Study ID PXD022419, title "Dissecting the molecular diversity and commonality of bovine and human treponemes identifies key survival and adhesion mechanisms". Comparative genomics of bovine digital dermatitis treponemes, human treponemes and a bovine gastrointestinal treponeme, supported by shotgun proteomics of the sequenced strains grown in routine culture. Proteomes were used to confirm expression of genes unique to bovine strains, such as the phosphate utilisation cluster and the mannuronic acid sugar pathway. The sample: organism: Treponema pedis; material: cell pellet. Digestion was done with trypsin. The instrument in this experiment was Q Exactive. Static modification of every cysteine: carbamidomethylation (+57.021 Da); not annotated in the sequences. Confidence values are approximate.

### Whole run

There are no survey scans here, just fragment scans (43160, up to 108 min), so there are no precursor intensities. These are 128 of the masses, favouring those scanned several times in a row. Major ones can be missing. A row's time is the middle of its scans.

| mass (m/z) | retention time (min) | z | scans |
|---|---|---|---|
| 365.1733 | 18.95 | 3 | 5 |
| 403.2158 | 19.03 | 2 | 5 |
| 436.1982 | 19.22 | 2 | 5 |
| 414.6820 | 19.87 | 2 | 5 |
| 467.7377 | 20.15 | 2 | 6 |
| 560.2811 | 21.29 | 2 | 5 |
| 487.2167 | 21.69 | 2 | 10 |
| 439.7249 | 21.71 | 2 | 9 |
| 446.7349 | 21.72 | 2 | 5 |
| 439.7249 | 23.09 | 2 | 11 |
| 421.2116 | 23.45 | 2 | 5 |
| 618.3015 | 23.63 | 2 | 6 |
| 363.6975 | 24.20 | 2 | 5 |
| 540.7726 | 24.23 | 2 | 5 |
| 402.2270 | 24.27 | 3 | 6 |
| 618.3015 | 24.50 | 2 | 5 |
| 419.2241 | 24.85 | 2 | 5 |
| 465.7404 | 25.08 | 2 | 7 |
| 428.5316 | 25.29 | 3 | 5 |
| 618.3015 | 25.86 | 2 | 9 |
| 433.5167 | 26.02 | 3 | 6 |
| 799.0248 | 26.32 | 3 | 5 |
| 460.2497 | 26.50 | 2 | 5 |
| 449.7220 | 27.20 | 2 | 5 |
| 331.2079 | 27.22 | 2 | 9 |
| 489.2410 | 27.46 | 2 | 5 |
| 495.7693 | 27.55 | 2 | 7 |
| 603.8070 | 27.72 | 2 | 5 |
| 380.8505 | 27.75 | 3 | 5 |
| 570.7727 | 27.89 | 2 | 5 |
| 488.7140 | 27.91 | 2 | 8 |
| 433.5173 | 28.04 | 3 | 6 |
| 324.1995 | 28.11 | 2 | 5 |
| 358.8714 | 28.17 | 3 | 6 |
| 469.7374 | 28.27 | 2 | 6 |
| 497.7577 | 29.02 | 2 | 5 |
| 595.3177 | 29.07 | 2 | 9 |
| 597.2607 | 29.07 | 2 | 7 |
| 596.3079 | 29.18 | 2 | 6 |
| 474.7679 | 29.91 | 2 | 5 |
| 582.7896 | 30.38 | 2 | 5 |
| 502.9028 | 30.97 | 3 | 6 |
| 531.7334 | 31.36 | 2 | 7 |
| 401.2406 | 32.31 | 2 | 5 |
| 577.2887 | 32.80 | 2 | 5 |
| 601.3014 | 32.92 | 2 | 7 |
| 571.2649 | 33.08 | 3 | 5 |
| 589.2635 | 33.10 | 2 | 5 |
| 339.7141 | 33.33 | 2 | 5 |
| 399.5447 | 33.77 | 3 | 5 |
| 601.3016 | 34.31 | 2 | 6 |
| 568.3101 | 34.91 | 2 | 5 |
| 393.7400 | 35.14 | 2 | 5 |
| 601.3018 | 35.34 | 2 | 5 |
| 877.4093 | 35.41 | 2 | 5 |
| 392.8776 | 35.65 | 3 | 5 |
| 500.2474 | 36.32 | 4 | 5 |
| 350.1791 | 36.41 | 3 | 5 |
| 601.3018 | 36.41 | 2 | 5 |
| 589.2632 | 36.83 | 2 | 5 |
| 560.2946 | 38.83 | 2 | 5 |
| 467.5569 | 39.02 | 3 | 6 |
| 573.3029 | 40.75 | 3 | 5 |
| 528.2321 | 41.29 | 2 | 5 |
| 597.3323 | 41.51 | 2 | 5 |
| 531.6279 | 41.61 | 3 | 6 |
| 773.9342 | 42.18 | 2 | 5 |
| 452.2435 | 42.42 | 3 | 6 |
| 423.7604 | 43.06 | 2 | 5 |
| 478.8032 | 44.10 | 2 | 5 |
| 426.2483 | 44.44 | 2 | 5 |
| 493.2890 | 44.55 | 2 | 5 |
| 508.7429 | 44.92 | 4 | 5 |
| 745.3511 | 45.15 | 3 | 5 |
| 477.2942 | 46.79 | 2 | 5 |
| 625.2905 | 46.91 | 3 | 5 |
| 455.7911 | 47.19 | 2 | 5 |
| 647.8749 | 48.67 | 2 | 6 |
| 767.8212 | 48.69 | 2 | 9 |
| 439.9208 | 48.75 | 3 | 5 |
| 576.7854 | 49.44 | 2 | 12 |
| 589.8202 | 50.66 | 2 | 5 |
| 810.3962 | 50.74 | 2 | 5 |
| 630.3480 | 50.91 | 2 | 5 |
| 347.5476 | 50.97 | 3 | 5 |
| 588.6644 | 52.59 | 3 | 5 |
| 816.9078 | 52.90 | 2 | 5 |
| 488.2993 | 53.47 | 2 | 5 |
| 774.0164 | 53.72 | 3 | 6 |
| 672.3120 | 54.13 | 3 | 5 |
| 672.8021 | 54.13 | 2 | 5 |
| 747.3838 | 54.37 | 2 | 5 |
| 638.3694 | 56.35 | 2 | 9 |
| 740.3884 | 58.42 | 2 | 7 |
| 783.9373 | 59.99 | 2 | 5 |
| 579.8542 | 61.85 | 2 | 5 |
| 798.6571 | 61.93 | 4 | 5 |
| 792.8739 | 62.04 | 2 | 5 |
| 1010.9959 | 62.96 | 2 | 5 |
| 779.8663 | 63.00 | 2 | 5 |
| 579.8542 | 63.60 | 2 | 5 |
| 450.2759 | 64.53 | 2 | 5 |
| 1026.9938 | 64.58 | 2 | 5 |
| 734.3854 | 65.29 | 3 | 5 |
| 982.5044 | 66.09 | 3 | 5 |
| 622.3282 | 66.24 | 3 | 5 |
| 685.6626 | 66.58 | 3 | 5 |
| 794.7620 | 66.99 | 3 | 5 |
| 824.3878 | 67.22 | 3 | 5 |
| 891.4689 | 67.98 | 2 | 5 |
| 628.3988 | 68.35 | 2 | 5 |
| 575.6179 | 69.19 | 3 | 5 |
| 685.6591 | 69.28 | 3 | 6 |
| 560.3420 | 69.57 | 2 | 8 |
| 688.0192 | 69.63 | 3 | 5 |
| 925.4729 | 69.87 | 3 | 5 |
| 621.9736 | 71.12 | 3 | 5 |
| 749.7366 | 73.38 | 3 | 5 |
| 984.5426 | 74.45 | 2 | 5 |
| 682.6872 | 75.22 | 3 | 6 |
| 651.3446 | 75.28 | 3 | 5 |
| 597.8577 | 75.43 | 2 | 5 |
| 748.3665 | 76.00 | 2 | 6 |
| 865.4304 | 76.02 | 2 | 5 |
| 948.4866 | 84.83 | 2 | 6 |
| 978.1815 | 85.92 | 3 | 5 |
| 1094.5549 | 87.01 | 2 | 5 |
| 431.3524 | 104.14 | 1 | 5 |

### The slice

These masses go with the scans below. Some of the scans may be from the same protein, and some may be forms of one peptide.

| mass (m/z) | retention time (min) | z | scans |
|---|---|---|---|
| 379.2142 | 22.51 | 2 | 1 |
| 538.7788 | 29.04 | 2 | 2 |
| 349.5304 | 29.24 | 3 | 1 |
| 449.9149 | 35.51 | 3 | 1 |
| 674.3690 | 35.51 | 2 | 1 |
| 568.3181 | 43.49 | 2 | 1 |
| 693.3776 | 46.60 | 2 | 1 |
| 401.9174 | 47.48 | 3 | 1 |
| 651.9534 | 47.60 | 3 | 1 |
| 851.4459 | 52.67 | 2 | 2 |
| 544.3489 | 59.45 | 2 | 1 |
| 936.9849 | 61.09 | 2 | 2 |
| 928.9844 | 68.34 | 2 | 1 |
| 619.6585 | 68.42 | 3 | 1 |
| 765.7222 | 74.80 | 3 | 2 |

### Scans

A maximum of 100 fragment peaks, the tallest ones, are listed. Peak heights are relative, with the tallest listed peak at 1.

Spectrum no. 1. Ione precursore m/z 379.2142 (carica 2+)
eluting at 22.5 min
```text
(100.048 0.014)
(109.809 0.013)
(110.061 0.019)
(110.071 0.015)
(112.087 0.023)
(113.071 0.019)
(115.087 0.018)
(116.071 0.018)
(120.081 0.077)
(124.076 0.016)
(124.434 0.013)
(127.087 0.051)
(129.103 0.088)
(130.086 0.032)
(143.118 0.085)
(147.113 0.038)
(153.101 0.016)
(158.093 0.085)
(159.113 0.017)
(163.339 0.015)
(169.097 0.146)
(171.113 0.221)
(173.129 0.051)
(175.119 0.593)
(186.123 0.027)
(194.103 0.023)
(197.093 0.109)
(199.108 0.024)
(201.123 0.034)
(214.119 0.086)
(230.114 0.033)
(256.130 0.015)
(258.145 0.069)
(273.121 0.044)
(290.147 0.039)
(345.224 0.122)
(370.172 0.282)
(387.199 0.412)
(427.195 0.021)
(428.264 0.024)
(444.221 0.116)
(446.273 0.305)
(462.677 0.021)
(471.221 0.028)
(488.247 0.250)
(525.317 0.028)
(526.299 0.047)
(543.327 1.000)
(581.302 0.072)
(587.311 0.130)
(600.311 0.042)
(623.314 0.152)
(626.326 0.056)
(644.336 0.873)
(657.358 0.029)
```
Rank 1: LGVTPDR
Match probability: 0.99
Source protein: ornithine decarboxylase (TPE_1508, S6A023, Treponema pedis)
Assignments:
112.087: R-NH3 immonium
143.118: a2
153.101: b2-H2O
158.093: y1-NH3
171.113: b2
173.129: int. VT-CO
175.119: y1
199.108: int. TP
201.123: int. VT
258.145: int. GVT
273.121: y2-NH3
290.147: y2
370.172: y3-NH3
387.199: y3
471.221: y4-NH3
488.247: y4
587.311: y5
626.326: y6-H2O
644.336: y6

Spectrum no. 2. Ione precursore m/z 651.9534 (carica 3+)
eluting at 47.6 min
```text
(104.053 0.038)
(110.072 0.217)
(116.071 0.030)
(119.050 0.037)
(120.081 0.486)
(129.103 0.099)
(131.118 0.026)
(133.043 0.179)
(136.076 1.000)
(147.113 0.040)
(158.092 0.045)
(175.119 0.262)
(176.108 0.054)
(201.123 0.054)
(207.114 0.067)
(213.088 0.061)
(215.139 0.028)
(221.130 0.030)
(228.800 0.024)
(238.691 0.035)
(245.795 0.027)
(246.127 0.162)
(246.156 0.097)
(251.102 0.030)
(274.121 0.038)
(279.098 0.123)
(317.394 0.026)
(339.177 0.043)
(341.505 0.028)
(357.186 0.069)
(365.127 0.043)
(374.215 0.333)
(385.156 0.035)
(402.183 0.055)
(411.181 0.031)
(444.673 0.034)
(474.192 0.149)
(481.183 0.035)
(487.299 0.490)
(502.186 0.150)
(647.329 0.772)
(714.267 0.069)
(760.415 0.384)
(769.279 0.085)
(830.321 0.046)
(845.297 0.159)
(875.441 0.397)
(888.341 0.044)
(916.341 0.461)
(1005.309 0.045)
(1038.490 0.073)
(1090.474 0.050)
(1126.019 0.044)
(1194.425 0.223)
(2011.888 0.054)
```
Rank 1: FGCHPDMAYDLCIQAR
Match probability: 0.99
Source protein: ornithine decarboxylase (TPE_1508, S6A023, Treponema pedis)
Assignments:
104.053: M immonium
110.072: H immonium
120.081: F immonium
133.043: C(cam) immonium
136.076: Y immonium
158.092: y1-NH3
175.119: y1
213.088: int. PD
246.127: int. LC-CO
246.156: y2
251.102: int. YD-CO
274.121: int. LC
279.098: int. YD
357.186: y3-NH3
365.127: b3
374.215: y3
402.183: int. CIQ
474.192: a4
481.183: int. HPDM
487.299: y4
502.186: b4
647.329: y5
714.267: b6
760.415: y6
845.297: b7
875.441: y7
916.341: b8
1194.425: b10

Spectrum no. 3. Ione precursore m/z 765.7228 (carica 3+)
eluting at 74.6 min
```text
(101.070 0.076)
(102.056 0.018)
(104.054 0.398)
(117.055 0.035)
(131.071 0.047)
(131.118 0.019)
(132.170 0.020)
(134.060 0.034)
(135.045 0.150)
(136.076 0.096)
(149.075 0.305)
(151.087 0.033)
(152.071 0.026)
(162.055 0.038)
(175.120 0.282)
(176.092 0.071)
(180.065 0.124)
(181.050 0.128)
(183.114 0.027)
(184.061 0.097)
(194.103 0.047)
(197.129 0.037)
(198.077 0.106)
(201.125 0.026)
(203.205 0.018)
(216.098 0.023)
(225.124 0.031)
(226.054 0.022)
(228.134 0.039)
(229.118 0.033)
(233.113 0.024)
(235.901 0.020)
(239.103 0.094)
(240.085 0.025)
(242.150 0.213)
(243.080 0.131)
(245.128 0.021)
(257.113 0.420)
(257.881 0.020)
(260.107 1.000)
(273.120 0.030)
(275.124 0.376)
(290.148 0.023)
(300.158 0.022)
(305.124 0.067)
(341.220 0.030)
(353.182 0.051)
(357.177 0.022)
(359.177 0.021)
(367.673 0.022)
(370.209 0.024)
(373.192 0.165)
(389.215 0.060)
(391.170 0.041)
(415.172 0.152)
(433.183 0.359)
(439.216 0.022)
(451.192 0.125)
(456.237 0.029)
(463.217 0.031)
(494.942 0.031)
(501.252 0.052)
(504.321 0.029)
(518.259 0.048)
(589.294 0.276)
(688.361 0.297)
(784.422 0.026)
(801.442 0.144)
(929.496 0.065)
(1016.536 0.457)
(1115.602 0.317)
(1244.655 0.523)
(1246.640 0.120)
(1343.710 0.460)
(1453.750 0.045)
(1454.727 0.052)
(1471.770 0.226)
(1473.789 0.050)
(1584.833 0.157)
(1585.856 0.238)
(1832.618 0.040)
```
Rank 1: EDRM(ox)YIQVEVSQLVAEVDR
Match probability: 0.90
Source protein: Flagellin (flaB, A0A0B7GSK7, Treponema phagedenis)
Assignments:
101.070: Q immonium
102.056: a1
104.054: M immonium
136.076: Y immonium
175.120: y1
201.125: int. VE-CO
216.098: int. SQ
228.134: int. QV
229.118: int. VE
242.150: int. IQ
273.120: y2-NH3
290.148: y2
300.158: int. VAE
341.220: int. IQV
357.177: int. QVE
389.215: y3
518.259: y4
589.294: y5
688.361: y6
784.422: y7-NH3
801.442: y7
929.496: y8
1016.536: y9
1115.602: y10
1244.655: y11
1343.710: y12
1453.750: y13-H2O
1454.727: y13-NH3
1471.770: y13
1584.833: y14

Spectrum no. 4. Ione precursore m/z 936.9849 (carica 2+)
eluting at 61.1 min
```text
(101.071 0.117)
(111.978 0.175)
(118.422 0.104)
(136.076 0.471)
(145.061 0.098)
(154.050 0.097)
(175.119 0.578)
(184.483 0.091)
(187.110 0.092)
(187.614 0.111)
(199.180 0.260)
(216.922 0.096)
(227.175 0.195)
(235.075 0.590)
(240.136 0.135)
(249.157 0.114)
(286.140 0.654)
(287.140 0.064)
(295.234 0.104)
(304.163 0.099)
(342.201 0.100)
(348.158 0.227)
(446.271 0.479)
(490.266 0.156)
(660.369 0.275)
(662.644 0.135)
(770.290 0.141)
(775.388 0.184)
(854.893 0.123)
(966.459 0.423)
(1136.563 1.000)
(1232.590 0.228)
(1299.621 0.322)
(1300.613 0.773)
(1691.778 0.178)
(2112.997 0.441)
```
Rank 1: IISM(ox)LYGLGSNFDIASR
Match probability: 0.90
Source protein: ornithine decarboxylase (TPE_1508, S6A023, Treponema pedis)
Assignments:
136.076: Y immonium
175.119: y1
199.180: a2
227.175: b2
348.158: int. ISM(ox)
446.271: y4
966.459: y9
1136.563: y11
1299.621: y12

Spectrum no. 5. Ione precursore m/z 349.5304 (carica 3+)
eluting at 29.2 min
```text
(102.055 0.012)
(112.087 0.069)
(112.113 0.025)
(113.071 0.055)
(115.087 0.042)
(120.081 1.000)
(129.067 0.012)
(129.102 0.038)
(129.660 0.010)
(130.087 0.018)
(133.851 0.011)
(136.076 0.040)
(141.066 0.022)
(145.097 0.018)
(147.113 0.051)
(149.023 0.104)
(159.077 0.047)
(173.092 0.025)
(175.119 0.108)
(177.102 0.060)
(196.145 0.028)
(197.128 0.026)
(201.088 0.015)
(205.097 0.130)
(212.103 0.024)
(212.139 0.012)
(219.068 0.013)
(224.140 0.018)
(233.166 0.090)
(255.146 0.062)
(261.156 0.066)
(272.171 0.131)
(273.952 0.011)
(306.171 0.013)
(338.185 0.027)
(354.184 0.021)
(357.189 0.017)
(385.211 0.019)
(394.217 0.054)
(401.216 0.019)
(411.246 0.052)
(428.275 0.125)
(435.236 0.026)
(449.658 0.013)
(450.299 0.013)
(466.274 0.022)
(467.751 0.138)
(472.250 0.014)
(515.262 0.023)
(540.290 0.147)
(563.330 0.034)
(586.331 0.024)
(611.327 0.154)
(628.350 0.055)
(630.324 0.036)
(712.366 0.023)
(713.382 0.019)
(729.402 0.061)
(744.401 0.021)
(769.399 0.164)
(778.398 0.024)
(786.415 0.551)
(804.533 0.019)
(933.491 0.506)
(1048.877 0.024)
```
Rank 1: IFGTAERPR
Match probability: 0.99
Source protein: a variant or close relative of Large ribosomal subunit protein uL18 (rplR, A0A0B7H2R4, Treponema phagedenis)
Assignments:
102.055: E immonium
112.087: R-NH3 immonium
120.081: F immonium
141.066: int. GT-H2O
145.097: int. TA-CO
159.077: int. GT
173.092: int. TA
175.119: y1
177.102: int. FG-CO
201.088: int. AE
205.097: int. FG
233.166: a2
255.146: y2-NH3
261.156: b2
272.171: y2
306.171: y5-NH3²⁺
357.189: int. AER
401.216: b4-H2O
411.246: y3-NH3
428.275: y3
472.250: b5-H2O
540.290: y4-NH3
611.327: y5-NH3
628.350: y5
712.366: y6-NH3
729.402: y6
769.399: y7-NH3
786.415: y7
933.491: y8

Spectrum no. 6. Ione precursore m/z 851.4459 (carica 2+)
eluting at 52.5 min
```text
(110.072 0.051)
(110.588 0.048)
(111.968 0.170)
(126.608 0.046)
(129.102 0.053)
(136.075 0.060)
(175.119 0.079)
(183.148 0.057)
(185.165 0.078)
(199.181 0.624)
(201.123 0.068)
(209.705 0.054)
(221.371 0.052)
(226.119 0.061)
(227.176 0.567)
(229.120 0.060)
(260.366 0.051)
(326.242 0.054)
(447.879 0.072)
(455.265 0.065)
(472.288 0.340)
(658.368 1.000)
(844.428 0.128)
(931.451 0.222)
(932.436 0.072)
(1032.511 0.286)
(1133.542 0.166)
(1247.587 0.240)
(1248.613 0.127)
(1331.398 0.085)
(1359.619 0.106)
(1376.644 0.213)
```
Rank 1: ILVENTTSADWPLSR
Match probability: 0.99
Source protein: ornithine decarboxylase (TPE_1508, S6A023, Treponema pedis)
Assignments:
175.119: y1
199.181: a2
201.123: int. LS
227.176: b2
229.120: int. VE
326.242: b3
455.265: y4-NH3
472.288: y4
658.368: y5
844.428: y7
931.451: y8
1032.511: y9
1133.542: y10
1247.587: y11
1359.619: y12-NH3
1376.644: y12

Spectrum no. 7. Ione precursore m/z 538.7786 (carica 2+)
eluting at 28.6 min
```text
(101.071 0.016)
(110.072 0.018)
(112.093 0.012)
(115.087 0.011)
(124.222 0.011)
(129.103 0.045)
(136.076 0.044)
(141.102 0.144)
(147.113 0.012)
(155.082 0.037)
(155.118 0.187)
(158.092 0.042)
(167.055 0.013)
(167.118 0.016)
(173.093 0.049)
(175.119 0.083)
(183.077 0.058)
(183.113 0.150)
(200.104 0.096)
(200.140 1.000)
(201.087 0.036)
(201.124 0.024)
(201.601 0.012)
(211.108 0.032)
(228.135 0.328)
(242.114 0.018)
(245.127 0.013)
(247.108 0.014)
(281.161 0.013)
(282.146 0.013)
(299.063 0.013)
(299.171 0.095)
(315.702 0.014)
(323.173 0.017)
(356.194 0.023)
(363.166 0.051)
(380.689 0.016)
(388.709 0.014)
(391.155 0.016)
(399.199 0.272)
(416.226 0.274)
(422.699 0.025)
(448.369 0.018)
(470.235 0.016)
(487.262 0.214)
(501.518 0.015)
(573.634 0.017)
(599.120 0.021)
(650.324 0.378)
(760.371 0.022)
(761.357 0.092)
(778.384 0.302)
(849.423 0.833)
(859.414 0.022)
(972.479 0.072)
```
Rank 1: NIAQYAPGSR
Match probability: 0.99
Source protein: ornithine decarboxylase (TPE_1508, S6A023, Treponema pedis)
Assignments:
101.071: Q immonium
136.076: Y immonium
155.082: int. PG
158.092: y1-NH3
175.119: y1
200.104: int. AQ
200.140: a2
211.108: b2-NH3
228.135: b2
242.114: int. PGS
245.127: y2-NH3
281.161: b3-H2O
282.146: b3-NH3
299.171: b3
363.166: int. AQY
380.689: y7-H2O²⁺
399.199: y4-NH3
416.226: y4
470.235: y5-NH3
487.262: y5
650.324: y6
760.371: y7-H2O
761.357: y7-NH3
778.384: y7
849.423: y8

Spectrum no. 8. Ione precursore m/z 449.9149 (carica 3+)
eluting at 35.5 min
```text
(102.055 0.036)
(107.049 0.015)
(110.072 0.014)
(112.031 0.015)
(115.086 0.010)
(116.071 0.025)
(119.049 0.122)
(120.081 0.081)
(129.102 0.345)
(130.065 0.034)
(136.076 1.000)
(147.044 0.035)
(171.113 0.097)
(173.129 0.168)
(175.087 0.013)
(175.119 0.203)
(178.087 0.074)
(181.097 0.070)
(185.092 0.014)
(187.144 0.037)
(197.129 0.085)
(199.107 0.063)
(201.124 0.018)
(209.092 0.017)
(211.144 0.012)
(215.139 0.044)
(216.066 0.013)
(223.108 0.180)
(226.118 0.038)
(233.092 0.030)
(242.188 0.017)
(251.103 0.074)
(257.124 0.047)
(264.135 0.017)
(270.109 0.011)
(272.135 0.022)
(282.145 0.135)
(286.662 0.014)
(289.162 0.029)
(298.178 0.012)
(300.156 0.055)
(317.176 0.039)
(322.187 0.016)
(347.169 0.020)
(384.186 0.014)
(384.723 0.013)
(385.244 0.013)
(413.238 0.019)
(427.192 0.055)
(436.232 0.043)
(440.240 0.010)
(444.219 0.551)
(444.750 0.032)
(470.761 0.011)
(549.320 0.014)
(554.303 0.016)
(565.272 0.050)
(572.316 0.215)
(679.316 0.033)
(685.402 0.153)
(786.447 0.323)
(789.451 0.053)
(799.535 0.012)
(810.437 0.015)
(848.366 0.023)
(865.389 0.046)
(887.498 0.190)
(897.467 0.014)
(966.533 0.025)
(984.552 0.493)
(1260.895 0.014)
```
Rank 1: YSLPTTLKPGDR
Match probability: 0.99
Source protein: ornithine decarboxylase (TPE_1508, S6A023, Treponema pedis)
Assignments:
136.076: Y immonium
171.113: int. PT-CO
173.129: int. SL-CO
175.119: y1
181.097: int. PT-H2O
187.144: int. TL-CO
197.129: int. TL-H2O
199.107: int. PT
201.124: int. SL
211.144: int. LP
215.139: int. TL
223.108: a2
233.092: b2-H2O
242.188: int. LK
251.103: b2
270.109: int. PGD
272.135: y2-H2O
282.145: int. PTT-H2O
286.662: y5²⁺
298.178: int. SLP
300.156: int. PTT
347.169: y3
384.723: y7-H2O²⁺
413.238: int. LPTT
427.192: y4-NH3
444.219: y4
549.320: y10²⁺
554.303: y5-H2O
572.316: y5
685.402: y6
786.447: y7
887.498: y8
966.533: y9-H2O
984.552: y9

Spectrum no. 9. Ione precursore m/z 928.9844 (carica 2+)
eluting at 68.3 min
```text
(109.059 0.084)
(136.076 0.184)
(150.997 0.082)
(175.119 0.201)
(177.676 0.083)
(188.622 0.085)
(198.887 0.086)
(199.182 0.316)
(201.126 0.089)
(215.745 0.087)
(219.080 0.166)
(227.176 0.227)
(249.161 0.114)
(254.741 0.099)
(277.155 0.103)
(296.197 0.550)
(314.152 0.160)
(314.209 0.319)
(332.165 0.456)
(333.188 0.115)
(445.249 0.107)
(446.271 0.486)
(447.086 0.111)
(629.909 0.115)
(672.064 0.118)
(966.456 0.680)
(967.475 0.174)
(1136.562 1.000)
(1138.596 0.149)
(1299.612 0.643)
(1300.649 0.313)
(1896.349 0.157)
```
Compared with scan 4, this peptide measures about 16.00 Da lighter. The peaks in common include that scan's b2, y1, y4, y9, y11 and y12.
Rank 1: IISMLYGLGSNFDIASR
Match probability: 0.99
Source protein: ornithine decarboxylase (TPE_1508, S6A023, Treponema pedis)
Assignments:
136.076: Y immonium
175.119: y1
199.182: a2
219.080: int. SM
227.176: b2
249.161: int. LY-CO
277.155: int. LY
296.197: b3-H2O
314.152: int. ISM-H2O
314.209: b3
332.165: int. ISM
333.188: y3
445.249: b4
446.271: y4
966.456: y9
1136.562: y11
1299.612: y12

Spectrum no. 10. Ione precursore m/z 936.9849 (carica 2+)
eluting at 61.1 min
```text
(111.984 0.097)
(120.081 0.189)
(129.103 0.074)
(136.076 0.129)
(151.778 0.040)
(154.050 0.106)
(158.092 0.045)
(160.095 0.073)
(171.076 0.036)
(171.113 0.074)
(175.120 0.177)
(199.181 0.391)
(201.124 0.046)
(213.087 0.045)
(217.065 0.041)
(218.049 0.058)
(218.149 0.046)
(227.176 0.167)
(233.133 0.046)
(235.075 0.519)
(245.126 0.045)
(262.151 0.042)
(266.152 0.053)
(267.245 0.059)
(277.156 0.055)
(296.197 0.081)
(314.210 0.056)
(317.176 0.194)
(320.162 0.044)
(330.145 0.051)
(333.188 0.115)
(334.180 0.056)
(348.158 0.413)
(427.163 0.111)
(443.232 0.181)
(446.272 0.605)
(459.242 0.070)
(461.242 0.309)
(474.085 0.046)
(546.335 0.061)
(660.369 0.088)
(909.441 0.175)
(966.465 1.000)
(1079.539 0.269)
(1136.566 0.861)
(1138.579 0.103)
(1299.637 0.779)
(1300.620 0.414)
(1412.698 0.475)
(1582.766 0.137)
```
Same precursor as scan 4 and at about the same time. The peaks in common include that scan's b2, y1, y4, y9, y11 and y12.
Rank 1: IISM(ox)LYGLGSNFDIASR
Match probability: 0.99
Source protein: ornithine decarboxylase (TPE_1508, S6A023, Treponema pedis)
Assignments:
120.081: F immonium
136.076: Y immonium
158.092: y1-NH3
171.113: int. GL
175.120: y1
199.181: a2
201.124: int. IS
217.065: int. SM(ox)-H2O
227.176: b2
235.075: int. SM(ox)
245.126: y2-NH3
262.151: y2
277.156: int. LY
296.197: b3-H2O
314.210: b3
333.188: y3
348.158: int. ISM(ox)
443.232: b4-H2O
446.272: y4
461.242: b4
909.441: y8
966.465: y9
1079.539: y10
1136.566: y11
1299.637: y12
1412.698: y13

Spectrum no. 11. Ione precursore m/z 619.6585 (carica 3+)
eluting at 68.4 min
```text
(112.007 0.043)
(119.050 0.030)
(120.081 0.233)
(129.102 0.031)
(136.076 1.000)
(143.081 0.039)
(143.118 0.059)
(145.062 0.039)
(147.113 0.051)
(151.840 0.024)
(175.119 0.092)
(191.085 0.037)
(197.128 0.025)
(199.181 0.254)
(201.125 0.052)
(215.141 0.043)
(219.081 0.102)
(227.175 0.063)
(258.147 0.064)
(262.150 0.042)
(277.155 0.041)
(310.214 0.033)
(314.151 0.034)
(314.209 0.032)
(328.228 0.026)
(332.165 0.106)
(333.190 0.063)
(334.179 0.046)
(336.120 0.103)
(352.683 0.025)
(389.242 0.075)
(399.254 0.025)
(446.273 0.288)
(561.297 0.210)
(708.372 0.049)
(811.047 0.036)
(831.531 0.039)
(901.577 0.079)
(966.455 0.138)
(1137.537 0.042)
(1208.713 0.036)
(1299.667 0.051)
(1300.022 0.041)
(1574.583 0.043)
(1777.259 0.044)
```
Same neutral mass as scan 9, in a different charge state and at about the same time. Shared peaks include that scan's b2, b3, y1, y3, y4 and y9.
Rank 1: IISMLYGLGSNFDIASR
Match probability: 0.99
Source protein: ornithine decarboxylase (TPE_1508, S6A023, Treponema pedis)
Assignments:
120.081: F immonium
136.076: Y immonium
145.062: int. GS
175.119: y1
191.085: int. SM-CO
199.181: a2
201.125: int. IS
219.081: int. SM
227.175: b2
258.147: int. LGS
262.150: y2
277.155: int. LY
314.209: b3
332.165: int. ISM
333.190: y3
334.179: int. LYG
446.273: y4
561.297: y5
708.372: y6
966.455: y9

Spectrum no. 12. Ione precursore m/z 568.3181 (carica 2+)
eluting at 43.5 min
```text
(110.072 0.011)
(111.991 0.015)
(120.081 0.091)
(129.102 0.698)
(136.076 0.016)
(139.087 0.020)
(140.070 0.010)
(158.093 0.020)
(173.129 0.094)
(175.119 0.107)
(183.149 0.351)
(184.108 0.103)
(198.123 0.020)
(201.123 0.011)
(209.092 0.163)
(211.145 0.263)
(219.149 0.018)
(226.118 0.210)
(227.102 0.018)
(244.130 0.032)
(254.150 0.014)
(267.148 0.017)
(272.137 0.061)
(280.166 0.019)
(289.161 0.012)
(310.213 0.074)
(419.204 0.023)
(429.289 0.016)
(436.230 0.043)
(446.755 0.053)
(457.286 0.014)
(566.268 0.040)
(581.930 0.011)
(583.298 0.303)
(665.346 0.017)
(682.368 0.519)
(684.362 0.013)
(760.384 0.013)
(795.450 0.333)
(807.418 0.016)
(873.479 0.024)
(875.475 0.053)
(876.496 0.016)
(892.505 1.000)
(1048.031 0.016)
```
Rank 1: DKPLVFFNR
Match probability: 0.99
Source protein: Glucose/galactose-binding lipoprotein (HMPREF9195_01199, A0AA87NS62, Treponema medium)
Assignments:
120.081: F immonium
158.093: y1-NH3
175.119: y1
183.149: int. PL-CO
211.145: int. PL
226.118: b2-H2O
227.102: b2-NH3
244.130: b2
272.137: y2-NH3
289.161: y2
310.213: int. PLV
419.204: y3-NH3
436.230: y3
446.755: y7²⁺
566.268: y4-NH3
583.298: y4
665.346: y5-NH3
682.368: y5
795.450: y6
875.475: y7-NH3
892.505: y7

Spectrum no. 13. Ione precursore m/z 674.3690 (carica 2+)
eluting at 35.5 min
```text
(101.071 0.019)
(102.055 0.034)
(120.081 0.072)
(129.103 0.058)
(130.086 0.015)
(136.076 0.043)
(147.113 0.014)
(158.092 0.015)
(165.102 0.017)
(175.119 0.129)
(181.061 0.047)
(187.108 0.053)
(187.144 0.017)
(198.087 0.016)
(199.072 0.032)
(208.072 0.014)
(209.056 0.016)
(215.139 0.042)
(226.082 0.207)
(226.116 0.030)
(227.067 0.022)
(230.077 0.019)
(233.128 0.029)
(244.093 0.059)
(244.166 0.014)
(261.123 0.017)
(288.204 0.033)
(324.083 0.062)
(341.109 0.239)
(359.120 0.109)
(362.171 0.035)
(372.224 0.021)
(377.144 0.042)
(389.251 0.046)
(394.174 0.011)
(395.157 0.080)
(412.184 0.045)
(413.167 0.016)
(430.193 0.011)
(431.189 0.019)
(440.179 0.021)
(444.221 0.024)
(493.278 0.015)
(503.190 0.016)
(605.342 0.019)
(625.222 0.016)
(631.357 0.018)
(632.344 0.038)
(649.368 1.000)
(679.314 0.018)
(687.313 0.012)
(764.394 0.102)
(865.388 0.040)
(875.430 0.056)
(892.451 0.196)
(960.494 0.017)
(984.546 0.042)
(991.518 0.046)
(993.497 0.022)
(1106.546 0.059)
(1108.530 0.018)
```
Same neutral mass as scan 8, at another charge and at about the same time. Recurring here: that scan's y1, y4 and y9.
Rank 1: YSLPTTLKPGDR
Match probability: 0.90
Source protein: ornithine decarboxylase (TPE_1508, S6A023, Treponema pedis)
Assignments:
136.076: Y immonium
158.092: y1-NH3
175.119: y1
444.221: y4
984.546: y9
Likely co-fragmented peptide: ENDVQDPYTLR/2 at m/z 675.32, with b2 244.093, y2 288.204, b3 359.120, y3 389.251, y5 649.368, y6 764.394, y7 892.451, y8 991.518, y9 1106.546

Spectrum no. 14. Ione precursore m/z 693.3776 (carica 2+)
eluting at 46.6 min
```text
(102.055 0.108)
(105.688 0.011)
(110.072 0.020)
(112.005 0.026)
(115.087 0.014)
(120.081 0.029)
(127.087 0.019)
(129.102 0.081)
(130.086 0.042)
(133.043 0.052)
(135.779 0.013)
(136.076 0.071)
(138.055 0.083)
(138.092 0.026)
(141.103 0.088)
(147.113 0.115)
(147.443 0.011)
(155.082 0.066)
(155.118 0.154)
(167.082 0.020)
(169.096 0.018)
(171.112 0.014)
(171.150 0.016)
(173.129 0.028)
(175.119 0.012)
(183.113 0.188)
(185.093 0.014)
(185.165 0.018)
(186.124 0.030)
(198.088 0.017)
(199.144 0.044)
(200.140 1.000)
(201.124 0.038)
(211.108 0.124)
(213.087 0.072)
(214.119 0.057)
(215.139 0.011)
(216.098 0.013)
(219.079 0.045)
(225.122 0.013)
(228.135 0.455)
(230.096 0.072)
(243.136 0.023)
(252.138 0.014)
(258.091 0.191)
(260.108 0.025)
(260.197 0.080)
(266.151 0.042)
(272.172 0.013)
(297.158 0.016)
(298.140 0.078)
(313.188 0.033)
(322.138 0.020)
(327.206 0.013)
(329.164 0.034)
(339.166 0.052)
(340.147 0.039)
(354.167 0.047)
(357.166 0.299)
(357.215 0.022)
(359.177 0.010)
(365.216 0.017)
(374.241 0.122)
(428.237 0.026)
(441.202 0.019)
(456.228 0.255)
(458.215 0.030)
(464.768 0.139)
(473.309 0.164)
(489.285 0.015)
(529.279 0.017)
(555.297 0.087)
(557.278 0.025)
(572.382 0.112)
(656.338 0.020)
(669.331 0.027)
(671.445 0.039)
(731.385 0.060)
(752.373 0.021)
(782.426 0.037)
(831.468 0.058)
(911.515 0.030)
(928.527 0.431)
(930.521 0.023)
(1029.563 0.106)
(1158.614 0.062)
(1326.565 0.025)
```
Rank 1: NLETPCVVVNLK
Match probability: 0.99
Source protein: ornithine decarboxylase (TPE_1508, S6A023, Treponema pedis)
Assignments:
102.055: E immonium
129.102: y1-H2O
130.086: y1-NH3
133.043: C(cam) immonium
147.113: y1
171.150: int. VV-CO
186.124: int. VN-CO
199.144: int. VV
200.140: a2
211.108: b2-NH3
214.119: int. VN
215.139: int. LE-CO
225.122: int. LE-H2O
228.135: b2
230.096: int. PC-CO
243.136: int. LE
258.091: int. PC
260.108: int. CV
260.197: y2
313.188: int. VVN
327.206: int. VNL
339.166: b3-H2O
340.147: b3-NH3
357.215: y3-NH3
359.177: int. CVV
374.241: y3
441.202: b4-NH3
456.228: int. PCVV
464.768: y8²⁺
473.309: y4
555.297: int. PCVVV
572.382: y5
671.445: y6
831.468: y7
911.515: y8-NH3
928.527: y8
1029.563: y9
1158.614: y10

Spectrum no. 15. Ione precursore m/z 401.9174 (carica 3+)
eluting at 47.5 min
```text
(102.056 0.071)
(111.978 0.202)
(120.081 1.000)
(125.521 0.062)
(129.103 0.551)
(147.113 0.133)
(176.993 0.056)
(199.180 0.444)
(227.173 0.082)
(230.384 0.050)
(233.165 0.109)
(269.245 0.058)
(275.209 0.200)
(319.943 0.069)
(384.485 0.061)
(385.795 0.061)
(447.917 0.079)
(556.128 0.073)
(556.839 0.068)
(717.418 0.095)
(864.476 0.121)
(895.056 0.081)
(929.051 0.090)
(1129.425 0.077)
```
Rank 1: LILFEEALKK
Match probability: 0.90
Source protein: Slt family transglycosylase (TPE_2222, S6A4R5, Treponema pedis)
Assignments:
102.056: E immonium
120.081: F immonium
129.103: y1-H2O
147.113: y1
199.180: a2
227.173: b2
275.209: y2
717.418: y6
864.476: y7

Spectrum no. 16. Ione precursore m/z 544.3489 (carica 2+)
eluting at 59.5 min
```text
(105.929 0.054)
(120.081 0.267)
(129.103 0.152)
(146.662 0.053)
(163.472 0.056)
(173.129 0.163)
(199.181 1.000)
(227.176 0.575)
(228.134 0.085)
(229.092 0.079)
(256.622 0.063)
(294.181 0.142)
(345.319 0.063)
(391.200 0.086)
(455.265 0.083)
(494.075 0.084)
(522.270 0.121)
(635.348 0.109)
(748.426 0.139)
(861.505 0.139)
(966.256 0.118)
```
Rank 1: LLILLNNFK
Match probability: 0.99
Source protein: Slt family transglycosylase (TPE_2222, S6A4R5, Treponema pedis)
Assignments:
120.081: F immonium
129.103: y1-H2O
199.181: a2
227.176: b2
228.134: int. LN
229.092: int. NN
294.181: y2
391.200: y3-NH3
522.270: y4
635.348: y5
748.426: y6
861.505: y7

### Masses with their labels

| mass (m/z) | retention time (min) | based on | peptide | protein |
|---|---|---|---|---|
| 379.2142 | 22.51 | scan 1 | LGVTPDR | ornithine decarboxylase (S6A023) |
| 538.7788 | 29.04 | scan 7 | NIAQYAPGSR | ornithine decarboxylase (S6A023) |
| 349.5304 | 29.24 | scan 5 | IFGTAERPR | a variant or close relative of rplR |
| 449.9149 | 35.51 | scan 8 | YSLPTTLKPGDR | ornithine decarboxylase (S6A023) |
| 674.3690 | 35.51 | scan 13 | YSLPTTLKPGDR | ornithine decarboxylase (S6A023) |
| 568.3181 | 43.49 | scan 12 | DKPLVFFNR | Glucose/galactose-binding lipoprotein (A0AA87NS62) |
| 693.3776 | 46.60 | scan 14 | NLETPCVVVNLK | ornithine decarboxylase (S6A023) |
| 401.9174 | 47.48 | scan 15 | LILFEEALKK | Slt family transglycosylase (S6A4R5) |
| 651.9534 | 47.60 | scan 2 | FGCHPDMAYDLCIQAR | ornithine decarboxylase (S6A023) |
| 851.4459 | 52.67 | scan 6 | ILVENTTSADWPLSR | ornithine decarboxylase (S6A023) |
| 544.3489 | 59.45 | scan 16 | LLILLNNFK | Slt family transglycosylase (S6A4R5) |
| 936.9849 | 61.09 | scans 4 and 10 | IISM(ox)LYGLGSNFDIASR | ornithine decarboxylase (S6A023) |
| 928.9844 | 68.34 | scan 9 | IISMLYGLGSNFDIASR | ornithine decarboxylase (S6A023) |
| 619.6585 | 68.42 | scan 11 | IISMLYGLGSNFDIASR | ornithine decarboxylase (S6A023) |
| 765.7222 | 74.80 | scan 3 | EDRM(ox)YIQVEVSQLVAEVDR | flaB |

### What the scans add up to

- Scans 1, 2, 4, 6, 7, 8, 9, 10, 11, 13 and 14: 7 peptides of ornithine decarboxylase (TPE_1508, S6A023, Treponema pedis). These scans cover residues 21-32, 62-78, 87-93, 127-136, 141-155, 157-172 and 348-359 of its 389 residues.
- Scans 15 and 16: 2 peptides of Slt family transglycosylase (TPE_2222, S6A4R5, Treponema pedis). These scans cover residues 110-118 and 346-355 of its 672 residues.